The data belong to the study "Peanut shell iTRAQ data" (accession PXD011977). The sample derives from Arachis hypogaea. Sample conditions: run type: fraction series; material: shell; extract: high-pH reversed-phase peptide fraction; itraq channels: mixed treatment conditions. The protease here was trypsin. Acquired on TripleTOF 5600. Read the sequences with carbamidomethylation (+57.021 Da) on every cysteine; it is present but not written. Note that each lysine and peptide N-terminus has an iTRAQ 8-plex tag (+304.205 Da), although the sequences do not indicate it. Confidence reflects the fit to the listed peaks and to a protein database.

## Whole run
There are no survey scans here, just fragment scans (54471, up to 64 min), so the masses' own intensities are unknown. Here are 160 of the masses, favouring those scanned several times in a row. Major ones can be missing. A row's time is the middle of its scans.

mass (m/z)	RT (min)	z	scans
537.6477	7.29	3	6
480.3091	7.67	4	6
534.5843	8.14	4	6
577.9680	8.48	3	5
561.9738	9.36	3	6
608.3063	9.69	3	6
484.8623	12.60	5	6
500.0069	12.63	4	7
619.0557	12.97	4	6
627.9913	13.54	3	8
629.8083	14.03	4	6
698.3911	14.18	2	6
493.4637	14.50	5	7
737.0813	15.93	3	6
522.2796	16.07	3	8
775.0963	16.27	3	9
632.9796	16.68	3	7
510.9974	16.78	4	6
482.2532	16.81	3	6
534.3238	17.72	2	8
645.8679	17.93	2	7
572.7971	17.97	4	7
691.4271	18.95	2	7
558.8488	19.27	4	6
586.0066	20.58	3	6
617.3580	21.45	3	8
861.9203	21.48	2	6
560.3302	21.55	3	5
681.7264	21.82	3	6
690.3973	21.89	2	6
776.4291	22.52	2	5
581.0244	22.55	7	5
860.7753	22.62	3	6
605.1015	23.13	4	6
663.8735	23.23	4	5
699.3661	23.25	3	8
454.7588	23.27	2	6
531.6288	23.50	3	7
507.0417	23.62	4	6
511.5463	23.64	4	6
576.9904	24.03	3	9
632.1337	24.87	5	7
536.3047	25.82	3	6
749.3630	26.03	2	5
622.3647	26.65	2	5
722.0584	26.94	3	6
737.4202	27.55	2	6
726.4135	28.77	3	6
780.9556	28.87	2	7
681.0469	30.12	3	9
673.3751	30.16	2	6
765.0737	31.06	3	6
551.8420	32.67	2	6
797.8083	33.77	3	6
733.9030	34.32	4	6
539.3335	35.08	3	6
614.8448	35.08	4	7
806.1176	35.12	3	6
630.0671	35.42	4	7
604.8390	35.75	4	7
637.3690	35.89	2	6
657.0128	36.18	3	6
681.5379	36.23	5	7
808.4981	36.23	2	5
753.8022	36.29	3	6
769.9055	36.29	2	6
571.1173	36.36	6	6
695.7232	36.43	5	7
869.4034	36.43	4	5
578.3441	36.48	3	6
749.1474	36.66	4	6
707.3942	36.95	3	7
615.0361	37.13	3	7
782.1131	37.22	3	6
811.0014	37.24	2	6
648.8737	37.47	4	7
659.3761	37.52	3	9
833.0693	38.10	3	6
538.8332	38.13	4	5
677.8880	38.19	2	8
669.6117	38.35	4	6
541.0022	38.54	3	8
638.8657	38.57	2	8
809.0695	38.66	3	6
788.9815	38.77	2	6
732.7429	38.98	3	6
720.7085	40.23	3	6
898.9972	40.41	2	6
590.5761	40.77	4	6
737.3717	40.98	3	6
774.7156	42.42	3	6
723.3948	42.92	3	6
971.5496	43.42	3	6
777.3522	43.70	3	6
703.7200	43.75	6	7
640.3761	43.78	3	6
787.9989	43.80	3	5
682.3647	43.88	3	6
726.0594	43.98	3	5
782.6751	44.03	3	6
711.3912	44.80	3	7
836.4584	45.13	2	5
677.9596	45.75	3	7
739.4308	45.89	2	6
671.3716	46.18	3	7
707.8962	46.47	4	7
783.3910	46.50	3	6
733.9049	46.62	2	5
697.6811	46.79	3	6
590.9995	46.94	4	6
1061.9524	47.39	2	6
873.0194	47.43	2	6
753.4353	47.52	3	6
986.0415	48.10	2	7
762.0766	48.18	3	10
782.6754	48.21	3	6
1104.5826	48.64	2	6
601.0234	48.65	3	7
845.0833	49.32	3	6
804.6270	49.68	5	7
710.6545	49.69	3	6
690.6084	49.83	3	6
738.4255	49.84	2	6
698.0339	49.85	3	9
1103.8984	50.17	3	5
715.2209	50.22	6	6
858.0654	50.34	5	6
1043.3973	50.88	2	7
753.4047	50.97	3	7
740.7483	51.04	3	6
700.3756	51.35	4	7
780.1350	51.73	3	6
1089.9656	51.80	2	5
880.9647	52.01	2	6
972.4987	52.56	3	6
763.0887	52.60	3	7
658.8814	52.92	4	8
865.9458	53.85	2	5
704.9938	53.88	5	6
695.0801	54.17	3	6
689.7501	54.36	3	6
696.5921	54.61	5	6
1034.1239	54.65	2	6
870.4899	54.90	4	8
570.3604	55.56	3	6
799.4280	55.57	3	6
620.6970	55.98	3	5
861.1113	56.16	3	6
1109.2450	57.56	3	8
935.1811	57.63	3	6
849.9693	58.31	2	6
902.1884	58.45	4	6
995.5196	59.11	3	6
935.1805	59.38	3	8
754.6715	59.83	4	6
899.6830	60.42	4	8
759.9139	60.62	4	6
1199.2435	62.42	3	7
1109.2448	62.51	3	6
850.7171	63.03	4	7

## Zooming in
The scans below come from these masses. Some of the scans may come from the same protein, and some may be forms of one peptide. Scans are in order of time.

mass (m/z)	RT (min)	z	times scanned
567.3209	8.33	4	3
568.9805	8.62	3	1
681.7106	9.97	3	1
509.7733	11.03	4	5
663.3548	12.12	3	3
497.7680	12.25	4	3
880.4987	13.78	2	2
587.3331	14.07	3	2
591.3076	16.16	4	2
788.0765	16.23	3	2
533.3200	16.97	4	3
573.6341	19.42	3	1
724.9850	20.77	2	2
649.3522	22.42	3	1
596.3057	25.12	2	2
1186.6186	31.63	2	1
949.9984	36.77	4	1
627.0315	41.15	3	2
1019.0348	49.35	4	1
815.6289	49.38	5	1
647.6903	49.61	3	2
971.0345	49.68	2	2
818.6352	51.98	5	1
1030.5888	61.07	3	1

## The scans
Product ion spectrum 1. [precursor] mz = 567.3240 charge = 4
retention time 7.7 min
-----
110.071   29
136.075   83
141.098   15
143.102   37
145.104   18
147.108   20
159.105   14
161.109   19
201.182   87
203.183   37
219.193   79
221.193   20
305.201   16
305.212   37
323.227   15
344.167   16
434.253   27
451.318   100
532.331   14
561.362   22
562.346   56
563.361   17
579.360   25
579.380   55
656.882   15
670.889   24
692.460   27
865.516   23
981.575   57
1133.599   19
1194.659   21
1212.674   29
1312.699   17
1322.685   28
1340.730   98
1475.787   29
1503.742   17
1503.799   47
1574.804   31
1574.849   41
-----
Peak identities: 451.318 y1 +K, 579.380 y2 +Q, 692.460 y3 +I, 434.253 b1 +E, 981.575 b3 +KN[+0.9840], 1212.674 b6 +GSS, 1340.730 b7 +Q, 1503.799 b8 +Y, 1574.849 b9 +A, 562.346 y2-NH3, 1194.659 b6-H2O, 136.075 immonium Y, 305.212 tag ion
ID: EKN[+0.9840]GSSQYAIQK (confidence 0.95)

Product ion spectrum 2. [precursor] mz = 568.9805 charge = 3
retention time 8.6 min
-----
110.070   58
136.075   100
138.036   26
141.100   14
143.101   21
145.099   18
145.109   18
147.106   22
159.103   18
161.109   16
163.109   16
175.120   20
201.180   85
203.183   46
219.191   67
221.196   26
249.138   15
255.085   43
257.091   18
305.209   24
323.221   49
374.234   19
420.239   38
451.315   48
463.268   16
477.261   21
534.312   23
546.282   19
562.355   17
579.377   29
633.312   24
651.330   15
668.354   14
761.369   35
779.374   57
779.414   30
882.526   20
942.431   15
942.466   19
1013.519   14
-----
Relative to scan 1, the neutral mass is about 561.35 Da lighter. The peaks in common include that scan's y1 and y2. Shifted by that mass: scan 1's b3 to 420.239 (b1 here), b6 to 651.330 (b4 here), b7 to 779.374 (b5 here), b8 to 942.431 (b6 here).
Peak identities: 451.315 y1 +K, 579.377 y2 +Q, 420.239 b1 +N[+0.9840], 477.261 b2 +G, 651.330 b4 +SS, 779.374 b5 +Q, 942.431 b6 +Y, 562.355 y2-NH3, 546.282 b3-H2O, 633.312 b4-H2O, 761.369 b5-H2O, 136.075 immonium Y
ID: N[+0.9840]GSSQYAIQK (confidence 0.99)

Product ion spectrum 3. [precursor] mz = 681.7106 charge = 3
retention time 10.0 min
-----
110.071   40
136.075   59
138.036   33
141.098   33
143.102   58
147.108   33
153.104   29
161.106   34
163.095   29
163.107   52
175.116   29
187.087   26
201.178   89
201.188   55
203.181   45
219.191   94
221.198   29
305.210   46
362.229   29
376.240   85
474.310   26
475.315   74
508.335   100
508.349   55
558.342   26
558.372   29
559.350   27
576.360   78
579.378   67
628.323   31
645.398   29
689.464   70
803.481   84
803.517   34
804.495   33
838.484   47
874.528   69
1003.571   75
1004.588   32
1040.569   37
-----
Peak identities: 508.335 y2 +GK, 579.378 y3 +A, 838.484 y6 +GTT, 1040.569 y8 +SN[+0.9840], 475.315 b2 +AV, 576.360 b3 +T, 689.464 b4 +L, 803.481 b5 +N, 874.528 b6 +A, 1003.571 b7 +E, 305.210 tag ion
ID: AVTLNAESN[+0.9840]GTTAGK (confidence 0.85)

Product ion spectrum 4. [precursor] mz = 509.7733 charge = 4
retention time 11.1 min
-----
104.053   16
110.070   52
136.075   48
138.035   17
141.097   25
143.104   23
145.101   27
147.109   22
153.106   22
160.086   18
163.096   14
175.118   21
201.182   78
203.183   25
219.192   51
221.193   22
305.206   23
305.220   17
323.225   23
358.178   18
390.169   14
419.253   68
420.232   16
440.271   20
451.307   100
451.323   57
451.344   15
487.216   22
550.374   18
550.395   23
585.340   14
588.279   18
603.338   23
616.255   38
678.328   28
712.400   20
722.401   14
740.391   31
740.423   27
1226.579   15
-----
Peak identities: 451.323 y1 +K, 550.395 y2 +V, 419.253 b1 +N, 603.338 b3 +PS, 740.391 b4 +H, 678.328 b9++, 585.340 b3-H2O, 722.401 b4-H2O, 712.400 a4, 358.178 int(PPY), 487.216 int(PPYE), 616.255 int(PPYEE), 104.053 immonium M, 110.070 immonium H, 136.075 immonium Y
ID: NPSHPPYEEMVK (confidence 0.99)

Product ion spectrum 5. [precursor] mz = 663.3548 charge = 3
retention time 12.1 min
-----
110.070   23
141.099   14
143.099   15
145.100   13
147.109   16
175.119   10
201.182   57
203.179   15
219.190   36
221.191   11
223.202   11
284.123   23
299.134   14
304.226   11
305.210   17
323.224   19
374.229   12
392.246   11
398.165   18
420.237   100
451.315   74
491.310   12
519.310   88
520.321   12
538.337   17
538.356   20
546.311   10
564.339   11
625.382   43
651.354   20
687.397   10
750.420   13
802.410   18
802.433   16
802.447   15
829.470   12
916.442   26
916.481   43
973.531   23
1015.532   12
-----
Peak identities: 451.315 y1 +K, 538.356 y2 +S, 625.382 y3 +S, 829.470 y5 +GF, 973.531 y7 +SG, 420.237 b1 +D, 519.310 b2 +V, 687.397 b4 +PA, 802.433 b5 +D, 916.481 b6 +N, 1015.532 b7 +V, 392.246 a1, 491.310 a2, 284.123 int(PAD), 398.165 int(PADN)
ID: DVPADNVSGGFSSK (confidence 0.99)

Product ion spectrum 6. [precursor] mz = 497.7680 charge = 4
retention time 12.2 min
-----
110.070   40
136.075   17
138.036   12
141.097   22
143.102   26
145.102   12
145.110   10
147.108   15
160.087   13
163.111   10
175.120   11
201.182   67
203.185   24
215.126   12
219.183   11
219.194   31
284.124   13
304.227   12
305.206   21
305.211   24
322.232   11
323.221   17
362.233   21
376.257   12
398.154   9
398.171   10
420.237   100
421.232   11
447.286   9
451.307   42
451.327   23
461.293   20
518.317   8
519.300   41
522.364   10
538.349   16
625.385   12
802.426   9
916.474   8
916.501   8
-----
Same neutral mass as scan 5, at another charge and at about the same time. Shared peaks include scan 5's b1, b2, b5, b6, y1, y2 and y3.
Peak identities: 451.327 y1 +K, 538.349 y2 +S, 625.385 y3 +S, 420.237 b1 +D, 519.300 b2 +V, 802.426 b5 +PAD, 916.474 b6 +N, 284.124 int(PAD), 398.171 int(PADN), 305.211 tag ion
ID: DVPADNVSGGFSSK (confidence 0.99)

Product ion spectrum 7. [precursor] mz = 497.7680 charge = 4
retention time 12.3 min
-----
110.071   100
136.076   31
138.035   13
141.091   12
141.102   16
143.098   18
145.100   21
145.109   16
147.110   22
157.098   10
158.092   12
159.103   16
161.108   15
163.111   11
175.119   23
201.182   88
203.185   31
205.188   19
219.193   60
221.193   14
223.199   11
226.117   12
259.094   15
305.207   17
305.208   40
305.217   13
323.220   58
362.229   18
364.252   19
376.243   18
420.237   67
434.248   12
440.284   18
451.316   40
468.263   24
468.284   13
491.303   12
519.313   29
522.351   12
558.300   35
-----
Same precursor as scan 6 and at about the same time. Shared peaks include scan 6's b1, b2 and y1.
Peak identities: 451.316 y1 +K, 420.237 b1 +D, 519.313 b2 +V, 491.303 a2
ID: DVPADNVSGGFSSK (confidence 0.60)

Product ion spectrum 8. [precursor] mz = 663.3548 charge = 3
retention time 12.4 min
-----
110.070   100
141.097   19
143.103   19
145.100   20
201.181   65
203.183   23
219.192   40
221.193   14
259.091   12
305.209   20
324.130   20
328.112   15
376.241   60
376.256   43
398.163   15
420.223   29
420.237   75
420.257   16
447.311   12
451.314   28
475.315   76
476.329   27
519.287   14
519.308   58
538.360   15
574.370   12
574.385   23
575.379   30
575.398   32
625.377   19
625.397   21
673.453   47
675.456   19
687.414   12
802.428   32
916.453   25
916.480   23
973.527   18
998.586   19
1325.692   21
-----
The same precursor as scan 5 and at about the same time. Recurring here: scan 5's b1, b2, b5, b6, y1, y2, y3 and y7.
Peak identities: 451.314 y1 +K, 538.360 y2 +S, 625.377 y3 +S, 973.527 y7, 420.237 b1 +D, 519.308 b2 +V, 802.428 b5 +PAD, 916.480 b6 +N
ID: DVPADNVSGGFSSK (confidence 0.99)

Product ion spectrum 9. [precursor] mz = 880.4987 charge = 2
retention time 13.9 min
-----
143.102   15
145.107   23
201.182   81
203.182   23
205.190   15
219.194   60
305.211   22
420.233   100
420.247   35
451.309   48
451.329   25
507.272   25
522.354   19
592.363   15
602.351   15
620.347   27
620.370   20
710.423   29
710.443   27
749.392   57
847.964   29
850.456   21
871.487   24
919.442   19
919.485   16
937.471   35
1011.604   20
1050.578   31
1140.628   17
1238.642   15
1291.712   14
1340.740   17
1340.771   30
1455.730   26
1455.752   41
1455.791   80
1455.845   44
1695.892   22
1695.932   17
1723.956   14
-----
Peak identities: 522.354 y2 +AK, 710.443 y4 +ST, 1011.604 y7 +TSI, 1140.628 y8 +E, 1340.771 y10 +SL, 420.233 b1 +D, 507.272 b2 +S, 620.347 b3 +L, 749.392 b4 +E, 850.456 b5 +T, 937.471 b6 +S, 1050.578 b7 +I, 1238.642 b9 +ST, 602.351 b3-H2O, 919.485 b6-H2O, 592.363 a3, 871.487 parent-H2O++, 305.211 tag ion
ID: DSLETSISTAK (confidence 0.99)

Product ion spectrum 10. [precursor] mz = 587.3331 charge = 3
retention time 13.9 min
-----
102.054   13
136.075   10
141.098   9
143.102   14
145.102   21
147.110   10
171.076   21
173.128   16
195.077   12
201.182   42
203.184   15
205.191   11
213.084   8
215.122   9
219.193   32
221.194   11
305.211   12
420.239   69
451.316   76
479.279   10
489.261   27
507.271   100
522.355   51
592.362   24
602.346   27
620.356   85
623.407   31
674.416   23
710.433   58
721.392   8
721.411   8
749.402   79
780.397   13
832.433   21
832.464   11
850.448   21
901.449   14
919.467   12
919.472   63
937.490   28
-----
Same neutral mass as scan 9, at another charge and at about the same time. Shared peaks include that scan's b1, b2, b3, b4, b5, b6, y2 and y4.
Peak identities: 451.316 y1 +K, 522.355 y2 +A, 623.407 y3 +T, 710.433 y4 +S, 420.239 b1 +D, 507.271 b2 +S, 620.356 b3 +L, 749.402 b4 +E, 850.448 b5 +T, 937.490 b6 +S, 489.261 b2-H2O, 602.346 b3-H2O, 832.433 b5-H2O, 919.467 b6-H2O, 479.279 a2, 592.362 a3, 102.054 immonium E, 305.211 tag ion
ID: DSLETSISTAK (confidence 0.99)

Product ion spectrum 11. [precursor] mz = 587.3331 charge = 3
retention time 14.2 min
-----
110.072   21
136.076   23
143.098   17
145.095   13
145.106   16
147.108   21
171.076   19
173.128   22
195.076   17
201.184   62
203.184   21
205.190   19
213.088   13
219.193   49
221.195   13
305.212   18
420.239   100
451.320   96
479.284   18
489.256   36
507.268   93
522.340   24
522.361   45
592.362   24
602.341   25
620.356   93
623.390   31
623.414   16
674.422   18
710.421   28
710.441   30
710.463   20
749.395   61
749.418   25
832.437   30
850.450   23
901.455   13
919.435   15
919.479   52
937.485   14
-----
Same precursor as scan 10 and at about the same time. The peaks in common include that scan's b3, b4, b5, b6, y1, y2, y3 and y4.
Peak identities: 451.320 y1 +K, 522.361 y2 +A, 623.414 y3 +T, 710.441 y4 +S, 420.239 b1 +D, 507.268 b2 +S, 620.356 b3 +L, 749.395 b4 +E, 850.450 b5 +T, 937.485 b6 +S, 489.256 b2-H2O, 602.341 b3-H2O, 832.437 b5-H2O, 919.479 b6-H2O, 479.284 a2, 592.362 a3, 305.212 tag ion
ID: DSLETSISTAK (confidence 0.99)

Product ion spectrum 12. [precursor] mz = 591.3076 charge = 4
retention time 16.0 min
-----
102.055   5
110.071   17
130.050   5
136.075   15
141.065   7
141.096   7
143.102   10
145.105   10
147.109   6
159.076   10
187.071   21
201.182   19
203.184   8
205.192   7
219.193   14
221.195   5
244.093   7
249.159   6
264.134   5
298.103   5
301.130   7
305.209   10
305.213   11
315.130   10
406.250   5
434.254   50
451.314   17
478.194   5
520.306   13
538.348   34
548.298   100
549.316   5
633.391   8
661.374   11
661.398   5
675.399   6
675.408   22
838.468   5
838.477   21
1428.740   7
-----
Peak identities: 451.314 y1 +K, 538.348 y2 +S, 675.408 y3 +H, 838.468 y4 +Y, 1428.740 y9, 434.254 b1 +E, 548.298 b2 +N, 661.374 b3 +L, 520.306 a2, 633.391 a3, 159.076 int(GE-CO), 187.071 int(GE), 244.093 int(GEG), 301.130 int(YH), 315.130 int(GEQ), 478.194 int(GEQY), 102.055 immonium E, 110.071 immonium H, 136.075 immonium Y, 305.213 tag ion
ID: ENLSGEGEQYIYHSK (confidence 0.99)

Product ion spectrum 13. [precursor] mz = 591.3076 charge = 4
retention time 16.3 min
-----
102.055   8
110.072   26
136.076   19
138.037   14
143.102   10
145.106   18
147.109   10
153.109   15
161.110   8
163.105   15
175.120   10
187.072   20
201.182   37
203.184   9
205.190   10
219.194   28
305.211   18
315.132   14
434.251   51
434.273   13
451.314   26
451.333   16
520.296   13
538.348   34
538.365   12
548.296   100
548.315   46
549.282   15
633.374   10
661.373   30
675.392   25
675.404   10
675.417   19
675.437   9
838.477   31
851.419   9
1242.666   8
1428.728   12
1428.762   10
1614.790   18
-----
Same precursor as scan 12 and at about the same time. The peaks in common include scan 12's b1, b2, b3, y1, y2, y3 and y9.
Peak identities: 451.314 y1 +K, 538.348 y2 +S, 675.404 y3 +H, 1242.666 y7, 1428.728 y9 +GE, 1614.790 y11 +GE, 851.419 y12++ +S, 434.251 b1 +E, 548.296 b2 +N, 661.373 b3 +L, 520.296 a2, 102.055 immonium E, 110.072 immonium H, 136.076 immonium Y, 305.211 tag ion
ID: ENLSGEGEQYIYHSK (confidence 0.99)

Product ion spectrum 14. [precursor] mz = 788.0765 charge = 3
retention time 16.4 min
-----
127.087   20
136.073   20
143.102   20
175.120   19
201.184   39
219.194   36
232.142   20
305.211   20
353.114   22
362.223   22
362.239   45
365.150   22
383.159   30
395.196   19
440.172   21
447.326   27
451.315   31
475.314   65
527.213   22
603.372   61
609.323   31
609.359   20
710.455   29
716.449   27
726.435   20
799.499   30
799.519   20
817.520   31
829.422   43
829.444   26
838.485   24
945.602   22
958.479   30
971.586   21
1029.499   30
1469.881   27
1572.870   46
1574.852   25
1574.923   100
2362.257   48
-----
Peak identities: 451.315 y1 +K, 838.485 y4 +YHS, 136.073 immonium Y, 305.211 tag ion
ID: ENLSGEGEQYIYHSK (confidence 0.60)

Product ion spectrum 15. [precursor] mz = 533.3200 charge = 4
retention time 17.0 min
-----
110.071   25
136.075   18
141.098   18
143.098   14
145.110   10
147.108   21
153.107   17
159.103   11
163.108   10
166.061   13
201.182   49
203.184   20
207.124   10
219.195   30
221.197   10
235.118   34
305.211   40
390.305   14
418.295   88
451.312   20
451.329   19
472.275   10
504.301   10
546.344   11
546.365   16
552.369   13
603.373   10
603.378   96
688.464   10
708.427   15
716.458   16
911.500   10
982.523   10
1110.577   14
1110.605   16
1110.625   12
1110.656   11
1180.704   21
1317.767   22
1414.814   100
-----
Peak identities: 451.312 y1 +K, 911.500 y5, 1180.704 y7 +LR, 1317.767 y8 +H, 1414.814 y9 +P, 472.275 y9+++, 418.295 b1 +I, 546.365 b2 +Q, 603.378 b3 +G, 716.458 b4 +I, 390.305 a1, 688.464 a4, 207.124 int(PH-CO), 235.118 int(PH), 504.301 int(PHLR), 110.071 immonium H, 136.075 immonium Y, 305.211 tag ion
ID: IQGIPHLRPAEYK (confidence 0.99)

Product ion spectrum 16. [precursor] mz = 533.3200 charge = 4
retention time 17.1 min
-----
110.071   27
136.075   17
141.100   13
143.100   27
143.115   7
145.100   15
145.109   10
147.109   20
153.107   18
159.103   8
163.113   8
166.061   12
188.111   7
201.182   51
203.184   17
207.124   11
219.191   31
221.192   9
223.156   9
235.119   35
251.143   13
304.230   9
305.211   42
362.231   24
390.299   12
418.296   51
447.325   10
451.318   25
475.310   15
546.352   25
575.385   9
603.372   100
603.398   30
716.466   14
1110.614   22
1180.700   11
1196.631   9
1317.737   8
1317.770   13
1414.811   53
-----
Same precursor as scan 15 and at about the same time. The peaks in common include that scan's b1, b2, b3, b4, y1, y7, y8 and y9.
Peak identities: 451.318 y1 +K, 1180.700 y7, 1317.770 y8 +H, 1414.811 y9 +P, 418.296 b1 +I, 546.352 b2 +Q, 603.372 b3 +G, 716.466 b4 +I, 390.299 a1, 575.385 a3, 207.124 int(PH-CO), 235.119 int(PH), 110.071 immonium H, 136.075 immonium Y, 305.211 tag ion
ID: IQGIPHLRPAEYK (confidence 0.99)

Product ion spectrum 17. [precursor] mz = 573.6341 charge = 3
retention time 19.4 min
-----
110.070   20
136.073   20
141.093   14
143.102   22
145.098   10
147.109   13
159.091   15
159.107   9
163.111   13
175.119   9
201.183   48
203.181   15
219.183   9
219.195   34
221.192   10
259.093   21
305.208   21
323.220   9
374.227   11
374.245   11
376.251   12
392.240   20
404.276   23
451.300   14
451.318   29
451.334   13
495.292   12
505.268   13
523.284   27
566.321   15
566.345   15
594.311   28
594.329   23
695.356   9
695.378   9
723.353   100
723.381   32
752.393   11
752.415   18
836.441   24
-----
Peak identities: 451.318 y1 +K, 566.345 y2 +D, 695.378 y3 +E, 752.415 y4 +G, 392.240 b1 +S, 523.284 b2 +M, 594.329 b3 +A, 723.353 b4 +E, 836.441 b5 +I, 505.268 b2-H2O, 495.292 a2, 566.321 a3
ID: SMAEIMGEDK (confidence 0.99)

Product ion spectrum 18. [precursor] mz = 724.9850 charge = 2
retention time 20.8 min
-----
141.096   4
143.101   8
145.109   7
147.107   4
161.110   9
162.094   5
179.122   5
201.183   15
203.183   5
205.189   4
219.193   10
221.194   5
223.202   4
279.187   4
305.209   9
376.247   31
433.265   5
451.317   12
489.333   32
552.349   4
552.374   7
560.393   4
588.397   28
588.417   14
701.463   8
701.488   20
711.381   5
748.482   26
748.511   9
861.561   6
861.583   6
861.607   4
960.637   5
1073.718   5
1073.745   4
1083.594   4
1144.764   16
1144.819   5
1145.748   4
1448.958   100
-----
Peak identities: 451.317 y1 +K, 748.482 y4 +PVT, 861.561 y5 +L, 960.637 y6 +V, 1073.718 y7 +L, 376.247 b1 +A, 489.333 b2 +L, 588.397 b3 +V, 701.488 b4 +L, 1448.958 parent, 305.209 tag ion
ID: ALVLPVTK (confidence 0.99)

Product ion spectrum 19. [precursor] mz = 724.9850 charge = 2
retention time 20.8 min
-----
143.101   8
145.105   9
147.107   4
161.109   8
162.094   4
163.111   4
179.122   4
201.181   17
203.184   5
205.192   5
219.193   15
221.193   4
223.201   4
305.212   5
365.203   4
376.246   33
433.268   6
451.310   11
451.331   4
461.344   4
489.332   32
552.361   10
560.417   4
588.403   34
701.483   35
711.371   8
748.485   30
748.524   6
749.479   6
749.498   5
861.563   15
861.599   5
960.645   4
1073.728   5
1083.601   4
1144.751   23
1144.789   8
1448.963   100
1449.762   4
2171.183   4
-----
Same precursor as scan 18 and at about the same time. The peaks in common include scan 18's b2, b3, b4, y1, y4, y5, y6 and y7.
Peak identities: 451.310 y1 +K, 552.361 y2 +T, 748.485 y4 +PV, 861.563 y5 +L, 960.645 y6 +V, 1073.728 y7 +L, 376.246 b1 +A, 489.332 b2 +L, 588.403 b3 +V, 701.483 b4 +L, 461.344 a2, 560.417 a3, 1448.963 parent, 305.212 tag ion
ID: ALVLPVTK (confidence 0.99)

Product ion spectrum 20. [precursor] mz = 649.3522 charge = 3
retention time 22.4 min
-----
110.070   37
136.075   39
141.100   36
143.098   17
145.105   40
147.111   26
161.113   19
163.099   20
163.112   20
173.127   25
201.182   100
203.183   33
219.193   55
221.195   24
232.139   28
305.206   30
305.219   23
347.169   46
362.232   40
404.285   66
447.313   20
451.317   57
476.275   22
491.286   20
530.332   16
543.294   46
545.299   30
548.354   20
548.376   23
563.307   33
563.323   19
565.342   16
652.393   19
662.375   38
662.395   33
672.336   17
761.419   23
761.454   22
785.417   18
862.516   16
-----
Peak identities: 232.139 y2 +RG, 347.169 y3 +N[+0.9840], 543.294 y5 +PV, 672.336 y6 +E, 785.417 y7 +L, 362.232 b1 +G, 476.275 b2 +N, 563.307 b3 +S, 662.375 b4 +V, 761.454 b5 +V, 545.299 b3-H2O
ID: GNSVVTVEALEPVN[+0.9840]RG (confidence 0.98)

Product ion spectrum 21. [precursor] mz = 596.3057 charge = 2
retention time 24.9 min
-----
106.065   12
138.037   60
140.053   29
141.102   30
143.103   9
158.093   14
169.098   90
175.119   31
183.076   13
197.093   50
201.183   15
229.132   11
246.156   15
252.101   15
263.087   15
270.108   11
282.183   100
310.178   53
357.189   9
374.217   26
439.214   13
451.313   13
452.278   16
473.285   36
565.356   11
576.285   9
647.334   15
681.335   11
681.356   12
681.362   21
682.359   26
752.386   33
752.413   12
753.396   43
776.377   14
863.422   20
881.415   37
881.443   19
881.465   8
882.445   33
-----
Peak identities: nothing assigned
ID: unidentified

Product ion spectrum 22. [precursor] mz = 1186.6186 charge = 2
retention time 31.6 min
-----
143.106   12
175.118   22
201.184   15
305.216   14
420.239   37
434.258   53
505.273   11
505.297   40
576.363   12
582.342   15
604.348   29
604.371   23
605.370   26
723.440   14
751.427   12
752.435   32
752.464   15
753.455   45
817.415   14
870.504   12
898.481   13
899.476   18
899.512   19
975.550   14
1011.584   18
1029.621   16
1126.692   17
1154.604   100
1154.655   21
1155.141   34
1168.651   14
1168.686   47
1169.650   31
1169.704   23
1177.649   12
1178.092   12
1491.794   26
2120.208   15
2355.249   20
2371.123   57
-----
Peak identities: 175.118 y1 +R, 1491.794 y14, 420.239 b1 +D, 1178.092 parent-NH3++
ID: DGM[+15.9949]SAVFQQLSTGNVTAGLR (confidence 0.60)

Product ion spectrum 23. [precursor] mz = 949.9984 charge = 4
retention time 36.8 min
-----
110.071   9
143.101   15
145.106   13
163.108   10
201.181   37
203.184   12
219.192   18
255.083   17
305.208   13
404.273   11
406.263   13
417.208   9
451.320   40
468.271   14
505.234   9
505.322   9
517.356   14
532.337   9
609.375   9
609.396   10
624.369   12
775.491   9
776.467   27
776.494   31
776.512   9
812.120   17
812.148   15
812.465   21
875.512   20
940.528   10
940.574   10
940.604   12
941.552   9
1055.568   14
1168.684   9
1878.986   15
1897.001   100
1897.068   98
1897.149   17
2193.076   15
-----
Peak identities: 451.320 y1 +K, 776.494 y4 +PDI, 406.263 b1 +T, 505.322 b2 +V, 875.512 b6, 2193.076 b17, 110.071 immonium H
ID: TVSPVSPFGTCFTQHEIGSTQMGPAVPDIK (confidence 0.60)

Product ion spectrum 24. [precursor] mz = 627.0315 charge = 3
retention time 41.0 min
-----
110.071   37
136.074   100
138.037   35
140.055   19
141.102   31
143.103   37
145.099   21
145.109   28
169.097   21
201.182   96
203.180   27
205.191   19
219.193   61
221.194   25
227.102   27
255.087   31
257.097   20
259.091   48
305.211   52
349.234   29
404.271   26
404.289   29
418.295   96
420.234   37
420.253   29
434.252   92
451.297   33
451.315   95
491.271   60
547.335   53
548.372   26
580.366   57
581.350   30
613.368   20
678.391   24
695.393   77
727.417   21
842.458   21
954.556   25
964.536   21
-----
Peak identities: 451.315 y1 +K, 580.366 y2 +E, 418.295 b1 +I, 581.350 b2 +Y, 695.393 b3 +N, 420.234 y4-NH3++, 136.074 immonium Y, 305.211 tag ion
ID: IYNLTNYLEK (confidence 0.99)

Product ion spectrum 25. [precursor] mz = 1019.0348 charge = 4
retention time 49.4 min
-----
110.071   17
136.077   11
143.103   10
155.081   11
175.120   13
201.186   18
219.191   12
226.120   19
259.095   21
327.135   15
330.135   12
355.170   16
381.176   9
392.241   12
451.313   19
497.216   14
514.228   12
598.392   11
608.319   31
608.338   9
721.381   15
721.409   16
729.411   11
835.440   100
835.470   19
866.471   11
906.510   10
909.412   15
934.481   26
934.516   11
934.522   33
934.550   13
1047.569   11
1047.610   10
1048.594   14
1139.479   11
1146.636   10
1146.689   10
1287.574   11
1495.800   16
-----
Peak identities: 451.313 y1 +K, 598.392 y2 +F, 866.471 y4 +HM, 1495.800 y9, 392.241 b1 +S, 608.319 b3 +SE, 721.409 b4 +I, 835.440 b5 +N, 934.516 b6 +V, 1047.610 b7 +L, 1146.689 b8 +V, 155.081 int(PG), 226.120 int(PQ), 110.071 immonium H, 136.077 immonium Y
ID: SSEINVLVPGAEPGGDWVEHSLPQQYIHMFK (confidence 0.90)

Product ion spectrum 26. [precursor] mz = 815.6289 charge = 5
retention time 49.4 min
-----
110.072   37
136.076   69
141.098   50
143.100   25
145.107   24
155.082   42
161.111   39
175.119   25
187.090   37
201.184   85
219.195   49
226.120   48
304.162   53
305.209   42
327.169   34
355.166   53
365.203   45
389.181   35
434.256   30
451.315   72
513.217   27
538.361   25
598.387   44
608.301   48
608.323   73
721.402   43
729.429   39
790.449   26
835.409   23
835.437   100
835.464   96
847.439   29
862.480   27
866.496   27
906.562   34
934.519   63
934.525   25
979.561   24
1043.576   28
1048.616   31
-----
Peak identities: 451.315 y1 +K, 598.387 y2 +F, 729.429 y3 +M, 866.496 y4 +H, 979.561 y5 +I, 608.323 b3 +SSE, 721.402 b4 +I, 835.437 b5 +N, 934.519 b6 +V, 226.120 int(PGA), 110.072 immonium H, 136.076 immonium Y
ID: SSEINVLVPGAEPGGDWVEHSLPQQYIHMFK with an M+1 precursor (confidence 0.85)

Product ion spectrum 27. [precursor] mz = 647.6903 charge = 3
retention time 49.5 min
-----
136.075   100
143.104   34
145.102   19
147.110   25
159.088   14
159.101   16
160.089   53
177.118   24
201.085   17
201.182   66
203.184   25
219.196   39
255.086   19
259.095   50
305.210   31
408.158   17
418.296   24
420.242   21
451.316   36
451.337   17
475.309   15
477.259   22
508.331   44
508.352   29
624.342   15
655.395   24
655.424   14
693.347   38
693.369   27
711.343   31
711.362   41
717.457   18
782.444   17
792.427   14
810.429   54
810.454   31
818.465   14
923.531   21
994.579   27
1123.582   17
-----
Peak identities: 451.316 y1 +K, 508.331 y2 +G, 818.465 y4 +YF, 420.242 b1 +D, 477.259 b2 +G, 624.342 b3 +F, 711.362 b4 +S, 810.429 b5 +V, 923.531 b6 +I, 1123.582 b8 +AE, 693.347 b4-H2O, 792.427 b5-H2O, 136.075 immonium Y, 305.210 tag ion
ID: DGFSVIAEYFGK (confidence 0.99)

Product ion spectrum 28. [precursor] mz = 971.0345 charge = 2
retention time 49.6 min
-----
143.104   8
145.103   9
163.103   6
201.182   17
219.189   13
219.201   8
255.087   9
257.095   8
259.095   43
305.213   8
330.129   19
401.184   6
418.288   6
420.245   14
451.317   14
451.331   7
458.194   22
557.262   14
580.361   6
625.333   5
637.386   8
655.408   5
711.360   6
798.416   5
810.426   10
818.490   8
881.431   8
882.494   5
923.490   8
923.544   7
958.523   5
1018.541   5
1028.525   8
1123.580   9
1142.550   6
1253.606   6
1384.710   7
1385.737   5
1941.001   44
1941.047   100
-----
Same neutral mass as scan 27, in a different charge state and at about the same time. The peaks in common include scan 27's b1, b4, b5, b8 and y1.
Peak identities: 451.317 y1 +K, 655.408 y3 +FG, 1018.541 y6 +AEY, 420.245 b1 +D, 711.360 b4 +GFS, 810.426 b5 +V, 1123.580 b8 +IAE, 1941.047 parent, 305.213 tag ion
ID: DGFSVIAEYFGK (confidence 0.90)

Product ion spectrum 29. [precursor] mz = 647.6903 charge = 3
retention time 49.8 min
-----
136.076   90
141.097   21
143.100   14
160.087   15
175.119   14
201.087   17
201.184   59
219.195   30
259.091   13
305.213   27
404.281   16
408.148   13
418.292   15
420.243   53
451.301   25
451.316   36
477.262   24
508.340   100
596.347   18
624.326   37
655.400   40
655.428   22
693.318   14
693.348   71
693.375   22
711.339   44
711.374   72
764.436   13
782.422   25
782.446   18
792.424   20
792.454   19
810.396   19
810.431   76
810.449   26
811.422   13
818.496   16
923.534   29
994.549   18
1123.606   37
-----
The same precursor as scan 27 and at about the same time. Shared peaks include scan 27's b1, b2, b4, b5, b8, y1 and y2.
Peak identities: 451.316 y1 +K, 508.340 y2 +G, 655.400 y3 +F, 420.243 b1 +D, 477.262 b2 +G, 624.326 b3 +F, 711.374 b4 +S, 810.431 b5 +V, 994.549 b7 +IA, 1123.606 b8 +E, 693.348 b4-H2O, 792.424 b5-H2O, 201.087 int(AE), 136.076 immonium Y, 305.213 tag ion
ID: DGFSVIAEYFGK (confidence 0.99)

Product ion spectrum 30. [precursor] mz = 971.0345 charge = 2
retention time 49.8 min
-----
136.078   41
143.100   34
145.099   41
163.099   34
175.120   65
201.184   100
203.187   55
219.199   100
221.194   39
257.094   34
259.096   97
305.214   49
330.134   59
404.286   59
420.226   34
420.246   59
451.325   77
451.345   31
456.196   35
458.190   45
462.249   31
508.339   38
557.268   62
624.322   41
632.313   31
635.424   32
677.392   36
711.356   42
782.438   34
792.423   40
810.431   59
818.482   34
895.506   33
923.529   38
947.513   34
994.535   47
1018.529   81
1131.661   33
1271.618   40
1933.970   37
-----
The same precursor as scan 28 and at about the same time. Recurring here: that scan's b1, b4, b5 and y1.
Peak identities: 451.325 y1 +K, 508.339 y2 +G, 818.482 y4 +YF, 947.513 y5 +E, 420.246 b1 +D, 624.322 b3 +GF, 711.356 b4 +S, 810.431 b5 +V, 923.529 b6 +I, 994.535 b7 +A, 792.423 b5-H2O, 782.438 a5, 136.078 immonium Y, 305.214 tag ion
ID: DGFSVIAEYFGK (confidence 0.99)

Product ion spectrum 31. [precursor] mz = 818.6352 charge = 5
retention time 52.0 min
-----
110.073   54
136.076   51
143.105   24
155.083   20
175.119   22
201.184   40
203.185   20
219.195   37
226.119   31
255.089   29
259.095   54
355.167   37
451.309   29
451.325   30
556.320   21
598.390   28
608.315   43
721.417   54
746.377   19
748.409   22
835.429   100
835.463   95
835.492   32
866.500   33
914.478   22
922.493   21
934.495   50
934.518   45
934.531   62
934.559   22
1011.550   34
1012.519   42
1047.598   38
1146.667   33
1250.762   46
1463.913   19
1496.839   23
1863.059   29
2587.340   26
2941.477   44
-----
Peak identities: 451.325 y1 +K, 598.390 y2 +F, 866.500 y4 +HM, 748.409 y9++, 2587.340 y19, 2941.477 y23, 608.315 b3 +SSE, 721.417 b4 +I, 835.463 b5 +N, 934.518 b6 +V, 1047.598 b7 +L, 1146.667 b8 +V, 226.119 int(PGA), 110.073 immonium H, 136.076 immonium Y
ID: SSEINVLVPGAEPAGDWVEHSLPQQYIHMFK with an M+2 precursor (confidence 0.90)

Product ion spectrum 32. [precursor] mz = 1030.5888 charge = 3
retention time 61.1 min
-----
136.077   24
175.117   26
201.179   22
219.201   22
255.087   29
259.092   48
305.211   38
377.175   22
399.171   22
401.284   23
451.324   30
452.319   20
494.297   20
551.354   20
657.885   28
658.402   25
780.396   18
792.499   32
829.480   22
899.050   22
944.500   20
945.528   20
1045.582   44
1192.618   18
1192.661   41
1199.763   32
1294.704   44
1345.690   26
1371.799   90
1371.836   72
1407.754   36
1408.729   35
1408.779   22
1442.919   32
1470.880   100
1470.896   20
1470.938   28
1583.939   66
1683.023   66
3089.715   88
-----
Peak identities: 175.117 y1 +R, 401.284 y3 +LI, 829.480 y7, 944.500 y8 +D, 1192.618 y10 +FT, 1199.763 b5, 657.885 b6++ +D, 1371.799 b7 +G, 1470.880 b8 +V, 1583.939 b9 +L, 792.499 b9++, 1683.023 b10 +V, 899.050 b11++ +N, 3089.715 parent, 136.077 immonium Y, 305.211 tag ion
ID: KYSLVDGVLVNTFTDLEADLIR (confidence 0.99)

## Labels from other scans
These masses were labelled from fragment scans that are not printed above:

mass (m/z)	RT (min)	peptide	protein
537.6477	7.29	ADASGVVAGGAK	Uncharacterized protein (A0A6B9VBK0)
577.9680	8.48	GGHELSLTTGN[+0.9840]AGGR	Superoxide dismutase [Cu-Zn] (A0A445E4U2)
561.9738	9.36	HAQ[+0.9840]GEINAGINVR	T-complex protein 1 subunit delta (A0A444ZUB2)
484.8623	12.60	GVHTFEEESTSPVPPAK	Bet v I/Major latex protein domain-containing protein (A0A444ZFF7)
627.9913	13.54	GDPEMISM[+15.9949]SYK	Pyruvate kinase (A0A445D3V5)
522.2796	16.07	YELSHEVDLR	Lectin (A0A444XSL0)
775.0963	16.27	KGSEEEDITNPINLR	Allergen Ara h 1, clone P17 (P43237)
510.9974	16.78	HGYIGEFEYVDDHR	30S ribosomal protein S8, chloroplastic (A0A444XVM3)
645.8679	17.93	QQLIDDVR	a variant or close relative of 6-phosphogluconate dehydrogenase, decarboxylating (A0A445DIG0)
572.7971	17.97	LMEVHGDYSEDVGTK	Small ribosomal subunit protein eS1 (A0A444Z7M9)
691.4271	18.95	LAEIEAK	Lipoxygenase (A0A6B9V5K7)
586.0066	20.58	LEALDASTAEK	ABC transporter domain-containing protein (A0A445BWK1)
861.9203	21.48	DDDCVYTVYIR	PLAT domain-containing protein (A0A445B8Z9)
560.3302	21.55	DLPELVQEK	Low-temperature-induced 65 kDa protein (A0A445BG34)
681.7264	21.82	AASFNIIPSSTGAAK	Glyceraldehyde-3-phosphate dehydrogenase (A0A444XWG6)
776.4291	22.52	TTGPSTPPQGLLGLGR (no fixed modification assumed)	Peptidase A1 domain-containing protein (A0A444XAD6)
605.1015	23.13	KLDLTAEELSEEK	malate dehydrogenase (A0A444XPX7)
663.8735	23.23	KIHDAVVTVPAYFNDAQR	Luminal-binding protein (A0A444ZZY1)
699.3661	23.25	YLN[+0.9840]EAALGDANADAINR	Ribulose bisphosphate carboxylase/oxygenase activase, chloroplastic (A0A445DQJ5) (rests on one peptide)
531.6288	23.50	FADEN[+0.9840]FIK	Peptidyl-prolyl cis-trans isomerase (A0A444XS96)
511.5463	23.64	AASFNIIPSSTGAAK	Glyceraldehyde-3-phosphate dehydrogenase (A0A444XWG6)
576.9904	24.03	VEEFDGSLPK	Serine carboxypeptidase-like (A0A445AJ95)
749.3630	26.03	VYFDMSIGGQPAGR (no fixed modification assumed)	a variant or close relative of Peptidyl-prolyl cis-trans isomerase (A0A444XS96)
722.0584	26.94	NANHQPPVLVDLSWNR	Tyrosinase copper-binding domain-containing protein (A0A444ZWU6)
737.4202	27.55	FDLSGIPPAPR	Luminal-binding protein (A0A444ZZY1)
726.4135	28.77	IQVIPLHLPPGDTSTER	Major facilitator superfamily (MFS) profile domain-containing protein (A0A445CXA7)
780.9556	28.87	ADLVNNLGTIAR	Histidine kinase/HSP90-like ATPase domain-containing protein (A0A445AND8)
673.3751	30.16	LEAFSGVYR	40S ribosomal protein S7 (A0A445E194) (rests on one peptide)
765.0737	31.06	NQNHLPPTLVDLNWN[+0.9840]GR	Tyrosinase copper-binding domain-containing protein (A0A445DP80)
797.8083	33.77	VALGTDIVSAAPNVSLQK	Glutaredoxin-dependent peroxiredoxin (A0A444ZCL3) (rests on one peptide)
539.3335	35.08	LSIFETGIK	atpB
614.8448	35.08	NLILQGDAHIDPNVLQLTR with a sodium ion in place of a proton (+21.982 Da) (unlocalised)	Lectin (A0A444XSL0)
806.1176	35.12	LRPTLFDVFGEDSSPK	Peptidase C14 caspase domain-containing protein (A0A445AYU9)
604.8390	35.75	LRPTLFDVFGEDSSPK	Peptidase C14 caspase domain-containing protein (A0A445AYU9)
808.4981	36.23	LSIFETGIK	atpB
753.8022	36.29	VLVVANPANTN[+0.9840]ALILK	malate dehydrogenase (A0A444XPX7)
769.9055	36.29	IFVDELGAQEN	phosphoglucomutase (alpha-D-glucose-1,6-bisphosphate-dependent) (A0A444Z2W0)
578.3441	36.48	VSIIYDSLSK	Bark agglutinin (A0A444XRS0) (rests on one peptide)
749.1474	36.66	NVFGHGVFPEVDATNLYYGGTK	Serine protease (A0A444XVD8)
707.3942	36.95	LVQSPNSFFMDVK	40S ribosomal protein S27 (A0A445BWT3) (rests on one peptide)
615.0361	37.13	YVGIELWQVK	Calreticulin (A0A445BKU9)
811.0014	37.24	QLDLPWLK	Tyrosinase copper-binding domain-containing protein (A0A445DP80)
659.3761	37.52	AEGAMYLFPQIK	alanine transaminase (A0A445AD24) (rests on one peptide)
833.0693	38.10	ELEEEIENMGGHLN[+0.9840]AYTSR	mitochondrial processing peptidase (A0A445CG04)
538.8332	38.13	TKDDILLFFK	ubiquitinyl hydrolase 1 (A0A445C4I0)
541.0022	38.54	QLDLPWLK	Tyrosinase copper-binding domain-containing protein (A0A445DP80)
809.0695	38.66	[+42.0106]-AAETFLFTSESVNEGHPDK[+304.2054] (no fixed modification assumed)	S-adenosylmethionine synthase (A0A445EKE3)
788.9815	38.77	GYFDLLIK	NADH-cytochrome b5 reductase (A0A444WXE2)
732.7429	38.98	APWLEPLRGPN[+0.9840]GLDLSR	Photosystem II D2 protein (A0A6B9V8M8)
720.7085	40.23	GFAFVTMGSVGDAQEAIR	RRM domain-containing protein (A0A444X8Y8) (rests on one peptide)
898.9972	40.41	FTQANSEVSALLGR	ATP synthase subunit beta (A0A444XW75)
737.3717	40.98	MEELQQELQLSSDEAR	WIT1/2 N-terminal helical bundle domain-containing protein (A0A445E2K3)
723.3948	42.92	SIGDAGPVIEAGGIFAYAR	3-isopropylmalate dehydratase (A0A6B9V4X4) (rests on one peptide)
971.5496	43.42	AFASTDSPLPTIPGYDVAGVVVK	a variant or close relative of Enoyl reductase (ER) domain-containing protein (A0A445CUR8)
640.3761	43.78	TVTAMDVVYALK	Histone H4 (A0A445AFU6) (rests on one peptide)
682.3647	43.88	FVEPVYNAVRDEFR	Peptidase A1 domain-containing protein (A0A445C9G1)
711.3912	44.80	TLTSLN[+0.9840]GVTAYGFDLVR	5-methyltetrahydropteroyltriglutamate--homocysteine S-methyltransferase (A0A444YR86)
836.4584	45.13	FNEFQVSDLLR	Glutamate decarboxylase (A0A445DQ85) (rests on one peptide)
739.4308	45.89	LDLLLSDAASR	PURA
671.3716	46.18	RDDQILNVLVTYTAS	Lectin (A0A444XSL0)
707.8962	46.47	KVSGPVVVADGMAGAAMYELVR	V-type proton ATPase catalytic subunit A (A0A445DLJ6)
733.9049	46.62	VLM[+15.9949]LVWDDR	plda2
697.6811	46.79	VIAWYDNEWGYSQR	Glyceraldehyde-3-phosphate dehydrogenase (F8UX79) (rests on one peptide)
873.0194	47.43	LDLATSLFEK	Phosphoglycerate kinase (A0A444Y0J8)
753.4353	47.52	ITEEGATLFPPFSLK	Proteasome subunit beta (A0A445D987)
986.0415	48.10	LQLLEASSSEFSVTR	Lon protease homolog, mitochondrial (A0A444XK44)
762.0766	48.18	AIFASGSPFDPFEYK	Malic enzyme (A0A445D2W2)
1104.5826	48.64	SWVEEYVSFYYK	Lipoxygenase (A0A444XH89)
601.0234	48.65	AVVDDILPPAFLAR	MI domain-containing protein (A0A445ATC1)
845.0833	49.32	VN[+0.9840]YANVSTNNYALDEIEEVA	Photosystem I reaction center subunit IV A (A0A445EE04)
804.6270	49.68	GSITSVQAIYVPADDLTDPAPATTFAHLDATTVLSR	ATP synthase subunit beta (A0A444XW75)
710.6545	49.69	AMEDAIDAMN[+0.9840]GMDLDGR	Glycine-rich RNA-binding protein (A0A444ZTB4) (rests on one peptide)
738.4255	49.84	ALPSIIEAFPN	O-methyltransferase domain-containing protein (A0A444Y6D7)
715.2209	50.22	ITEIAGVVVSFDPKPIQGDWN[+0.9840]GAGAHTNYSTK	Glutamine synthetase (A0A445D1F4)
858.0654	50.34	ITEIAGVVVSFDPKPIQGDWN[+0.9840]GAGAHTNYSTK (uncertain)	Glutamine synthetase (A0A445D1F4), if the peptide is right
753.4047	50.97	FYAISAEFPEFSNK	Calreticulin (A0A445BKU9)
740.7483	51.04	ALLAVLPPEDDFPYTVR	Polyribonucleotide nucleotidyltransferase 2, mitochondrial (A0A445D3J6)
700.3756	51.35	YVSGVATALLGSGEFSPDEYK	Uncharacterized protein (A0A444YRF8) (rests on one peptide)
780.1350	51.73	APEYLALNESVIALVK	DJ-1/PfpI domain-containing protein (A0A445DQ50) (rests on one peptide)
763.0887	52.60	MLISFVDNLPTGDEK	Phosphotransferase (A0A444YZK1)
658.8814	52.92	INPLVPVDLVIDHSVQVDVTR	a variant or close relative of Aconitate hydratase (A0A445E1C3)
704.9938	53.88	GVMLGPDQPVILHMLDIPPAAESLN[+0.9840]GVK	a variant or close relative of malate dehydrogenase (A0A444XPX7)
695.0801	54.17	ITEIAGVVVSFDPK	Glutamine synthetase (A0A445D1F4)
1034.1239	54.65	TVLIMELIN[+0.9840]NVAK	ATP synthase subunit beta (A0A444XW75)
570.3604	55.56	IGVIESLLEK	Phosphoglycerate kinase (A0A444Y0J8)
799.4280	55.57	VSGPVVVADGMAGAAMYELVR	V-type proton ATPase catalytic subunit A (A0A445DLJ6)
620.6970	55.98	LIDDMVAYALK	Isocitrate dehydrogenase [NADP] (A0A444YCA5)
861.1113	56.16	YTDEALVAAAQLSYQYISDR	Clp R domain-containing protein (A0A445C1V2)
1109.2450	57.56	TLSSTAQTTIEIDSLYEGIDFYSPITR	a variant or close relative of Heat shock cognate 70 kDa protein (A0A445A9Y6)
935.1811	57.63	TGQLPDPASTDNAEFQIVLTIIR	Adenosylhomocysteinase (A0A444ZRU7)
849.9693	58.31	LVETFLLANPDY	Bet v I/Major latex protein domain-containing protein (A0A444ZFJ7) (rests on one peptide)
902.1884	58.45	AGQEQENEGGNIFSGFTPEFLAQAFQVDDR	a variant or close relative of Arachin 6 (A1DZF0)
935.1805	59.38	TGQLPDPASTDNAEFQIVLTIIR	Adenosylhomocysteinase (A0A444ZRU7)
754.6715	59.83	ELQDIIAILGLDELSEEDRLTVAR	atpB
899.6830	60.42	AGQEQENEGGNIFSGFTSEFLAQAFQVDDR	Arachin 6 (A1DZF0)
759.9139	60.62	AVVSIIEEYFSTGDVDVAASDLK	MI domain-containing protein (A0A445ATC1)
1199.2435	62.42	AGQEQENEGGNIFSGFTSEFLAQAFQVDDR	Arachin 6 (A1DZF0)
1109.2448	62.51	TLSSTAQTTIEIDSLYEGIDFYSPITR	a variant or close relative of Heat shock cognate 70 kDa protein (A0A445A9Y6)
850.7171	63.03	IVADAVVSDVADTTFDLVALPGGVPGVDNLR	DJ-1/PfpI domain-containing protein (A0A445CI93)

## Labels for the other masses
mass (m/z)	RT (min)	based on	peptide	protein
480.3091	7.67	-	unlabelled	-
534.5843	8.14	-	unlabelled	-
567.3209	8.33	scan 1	EKN[+0.9840]GSSQYAIQK	H15 domain-containing protein (A0A445CKB3)
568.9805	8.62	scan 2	N[+0.9840]GSSQYAIQK	H15 domain-containing protein (A0A445CKB3)
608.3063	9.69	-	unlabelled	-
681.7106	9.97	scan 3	AVTLNAESN[+0.9840]GTTAGK	Vacuolar protein sorting-associated protein 11 homolog (A0A445EBG8)
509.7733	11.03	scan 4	NPSHPPYEEMVK	H15 domain-containing protein (A0A445CKB3)
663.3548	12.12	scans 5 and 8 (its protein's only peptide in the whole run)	DVPADNVSGGFSSK	non-specific serine/threonine protein kinase (A0A445EK21) (rests on one peptide)
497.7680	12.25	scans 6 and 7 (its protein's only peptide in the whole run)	DVPADNVSGGFSSK	non-specific serine/threonine protein kinase (A0A445EK21) (rests on one peptide)
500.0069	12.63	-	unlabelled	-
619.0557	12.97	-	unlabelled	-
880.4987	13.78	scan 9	DSLETSISTAK	Adenylyl cyclase-associated protein (A0A445CE54)
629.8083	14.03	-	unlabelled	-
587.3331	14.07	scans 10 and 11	DSLETSISTAK	Adenylyl cyclase-associated protein (A0A445CE54)
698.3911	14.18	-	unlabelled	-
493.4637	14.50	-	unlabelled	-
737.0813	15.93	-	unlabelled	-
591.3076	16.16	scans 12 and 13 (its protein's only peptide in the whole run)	ENLSGEGEQYIYHSK	NADH dehydrogenase [ubiquinone] 1 alpha subcomplex subunit 12 (A0A444ZEB4) (rests on one peptide)
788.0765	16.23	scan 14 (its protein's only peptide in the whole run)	ENLSGEGEQYIYHSK (uncertain)	NADH dehydrogenase [ubiquinone] 1 alpha subcomplex subunit 12 (A0A444ZEB4), if the peptide is right (rests on one peptide)
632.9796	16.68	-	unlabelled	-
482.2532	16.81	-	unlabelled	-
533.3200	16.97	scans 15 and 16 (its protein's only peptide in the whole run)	IQGIPHLRPAEYK	60S ribosomal protein L34 (A0A444YXD7) (rests on one peptide)
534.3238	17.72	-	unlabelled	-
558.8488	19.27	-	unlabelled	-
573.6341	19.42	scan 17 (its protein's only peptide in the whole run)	SMAEIMGEDK	PWWP domain-containing protein (A0A445D3X3) (rests on one peptide)
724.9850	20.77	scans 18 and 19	ALVLPVTK	Peptidase A1 domain-containing protein (A0A445BI98)
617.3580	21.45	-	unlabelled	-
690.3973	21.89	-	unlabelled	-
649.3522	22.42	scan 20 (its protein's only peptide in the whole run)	GNSVVTVEALEPVN[+0.9840]RG	Small nuclear ribonucleoprotein G (A0A445CWU1) (rests on one peptide)
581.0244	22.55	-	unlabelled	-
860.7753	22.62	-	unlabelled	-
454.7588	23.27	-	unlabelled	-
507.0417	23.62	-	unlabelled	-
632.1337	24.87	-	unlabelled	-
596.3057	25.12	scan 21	unlabelled	-
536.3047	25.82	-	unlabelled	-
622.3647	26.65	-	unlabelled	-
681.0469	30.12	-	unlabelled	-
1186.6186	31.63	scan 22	DGM[+15.9949]SAVFQQLSTGNVTAGLR (uncertain)	Adenylyl cyclase-associated protein (A0A445CE54), if the peptide is right
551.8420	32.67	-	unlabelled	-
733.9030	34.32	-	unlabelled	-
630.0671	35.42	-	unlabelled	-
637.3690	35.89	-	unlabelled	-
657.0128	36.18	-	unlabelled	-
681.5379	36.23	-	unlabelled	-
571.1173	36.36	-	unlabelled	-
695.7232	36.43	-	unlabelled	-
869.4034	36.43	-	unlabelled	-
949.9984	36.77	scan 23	TVSPVSPFGTCFTQHEIGSTQMGPAVPDIK (uncertain)	Peptidase A1 domain-containing protein (A0A445BI98), if the peptide is right
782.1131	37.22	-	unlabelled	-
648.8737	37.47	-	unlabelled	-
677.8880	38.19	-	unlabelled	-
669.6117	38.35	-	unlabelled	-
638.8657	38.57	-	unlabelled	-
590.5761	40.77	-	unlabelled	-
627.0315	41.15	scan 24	IYNLTNYLEK	Vacuolar protein sorting-associated protein 11 homolog (A0A445EBG8)
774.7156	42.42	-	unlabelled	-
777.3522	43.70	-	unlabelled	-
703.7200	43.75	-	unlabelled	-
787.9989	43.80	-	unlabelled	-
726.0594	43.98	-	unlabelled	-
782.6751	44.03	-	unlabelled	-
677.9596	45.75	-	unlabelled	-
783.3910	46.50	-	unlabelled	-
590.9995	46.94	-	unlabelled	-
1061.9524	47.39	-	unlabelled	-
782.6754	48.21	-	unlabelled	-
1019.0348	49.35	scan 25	SSEINVLVPGAEPGGDWVEHSLPQQYIHMFK	Adenylyl cyclase-associated protein (A0A445CE54)
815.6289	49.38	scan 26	SSEINVLVPGAEPGGDWVEHSLPQQYIHMFK with an M+1 precursor	Adenylyl cyclase-associated protein (A0A445CE54)
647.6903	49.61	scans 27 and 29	DGFSVIAEYFGK	Vacuolar protein sorting-associated protein 11 homolog (A0A445EBG8)
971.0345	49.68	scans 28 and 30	DGFSVIAEYFGK	Vacuolar protein sorting-associated protein 11 homolog (A0A445EBG8)
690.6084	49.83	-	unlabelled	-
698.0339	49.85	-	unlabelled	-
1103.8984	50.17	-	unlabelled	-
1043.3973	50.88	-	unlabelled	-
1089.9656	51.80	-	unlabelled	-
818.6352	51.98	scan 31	SSEINVLVPGAEPAGDWVEHSLPQQYIHMFK with an M+2 precursor	a variant or close relative of Adenylyl cyclase-associated protein (A0A445CE54)
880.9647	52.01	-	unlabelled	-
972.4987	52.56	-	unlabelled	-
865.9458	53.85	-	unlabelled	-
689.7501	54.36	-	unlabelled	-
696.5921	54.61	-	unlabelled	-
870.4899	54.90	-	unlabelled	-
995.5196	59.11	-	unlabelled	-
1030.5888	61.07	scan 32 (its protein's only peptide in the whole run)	KYSLVDGVLVNTFTDLEADLIR	Glycosyltransferase (A0A445AD86) (rests on one peptide)

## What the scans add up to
- Scans 1, 2 and 4: 3 peptides of H15 domain-containing protein (Ahy_A06g026377, A0A445CKB3). These scans cover residues 55-66 and 74-85 of its 299 residues.
- Scans 3, 24, 27, 28, 29 and 30: 3 peptides of Vacuolar protein sorting-associated protein 11 homolog (Ahy_A02g006981, A0A445EBG8). These scans cover residues 527-536, 753-767 and 1033-1044 of its 1069 residues.
- Scans 9, 10, 11, 25, 26 and 31: 3 peptides of Adenylyl cyclase-associated protein (Ahy_A07g035569, A0A445CE54) or of its close relatives. Scan 22 may belong here too.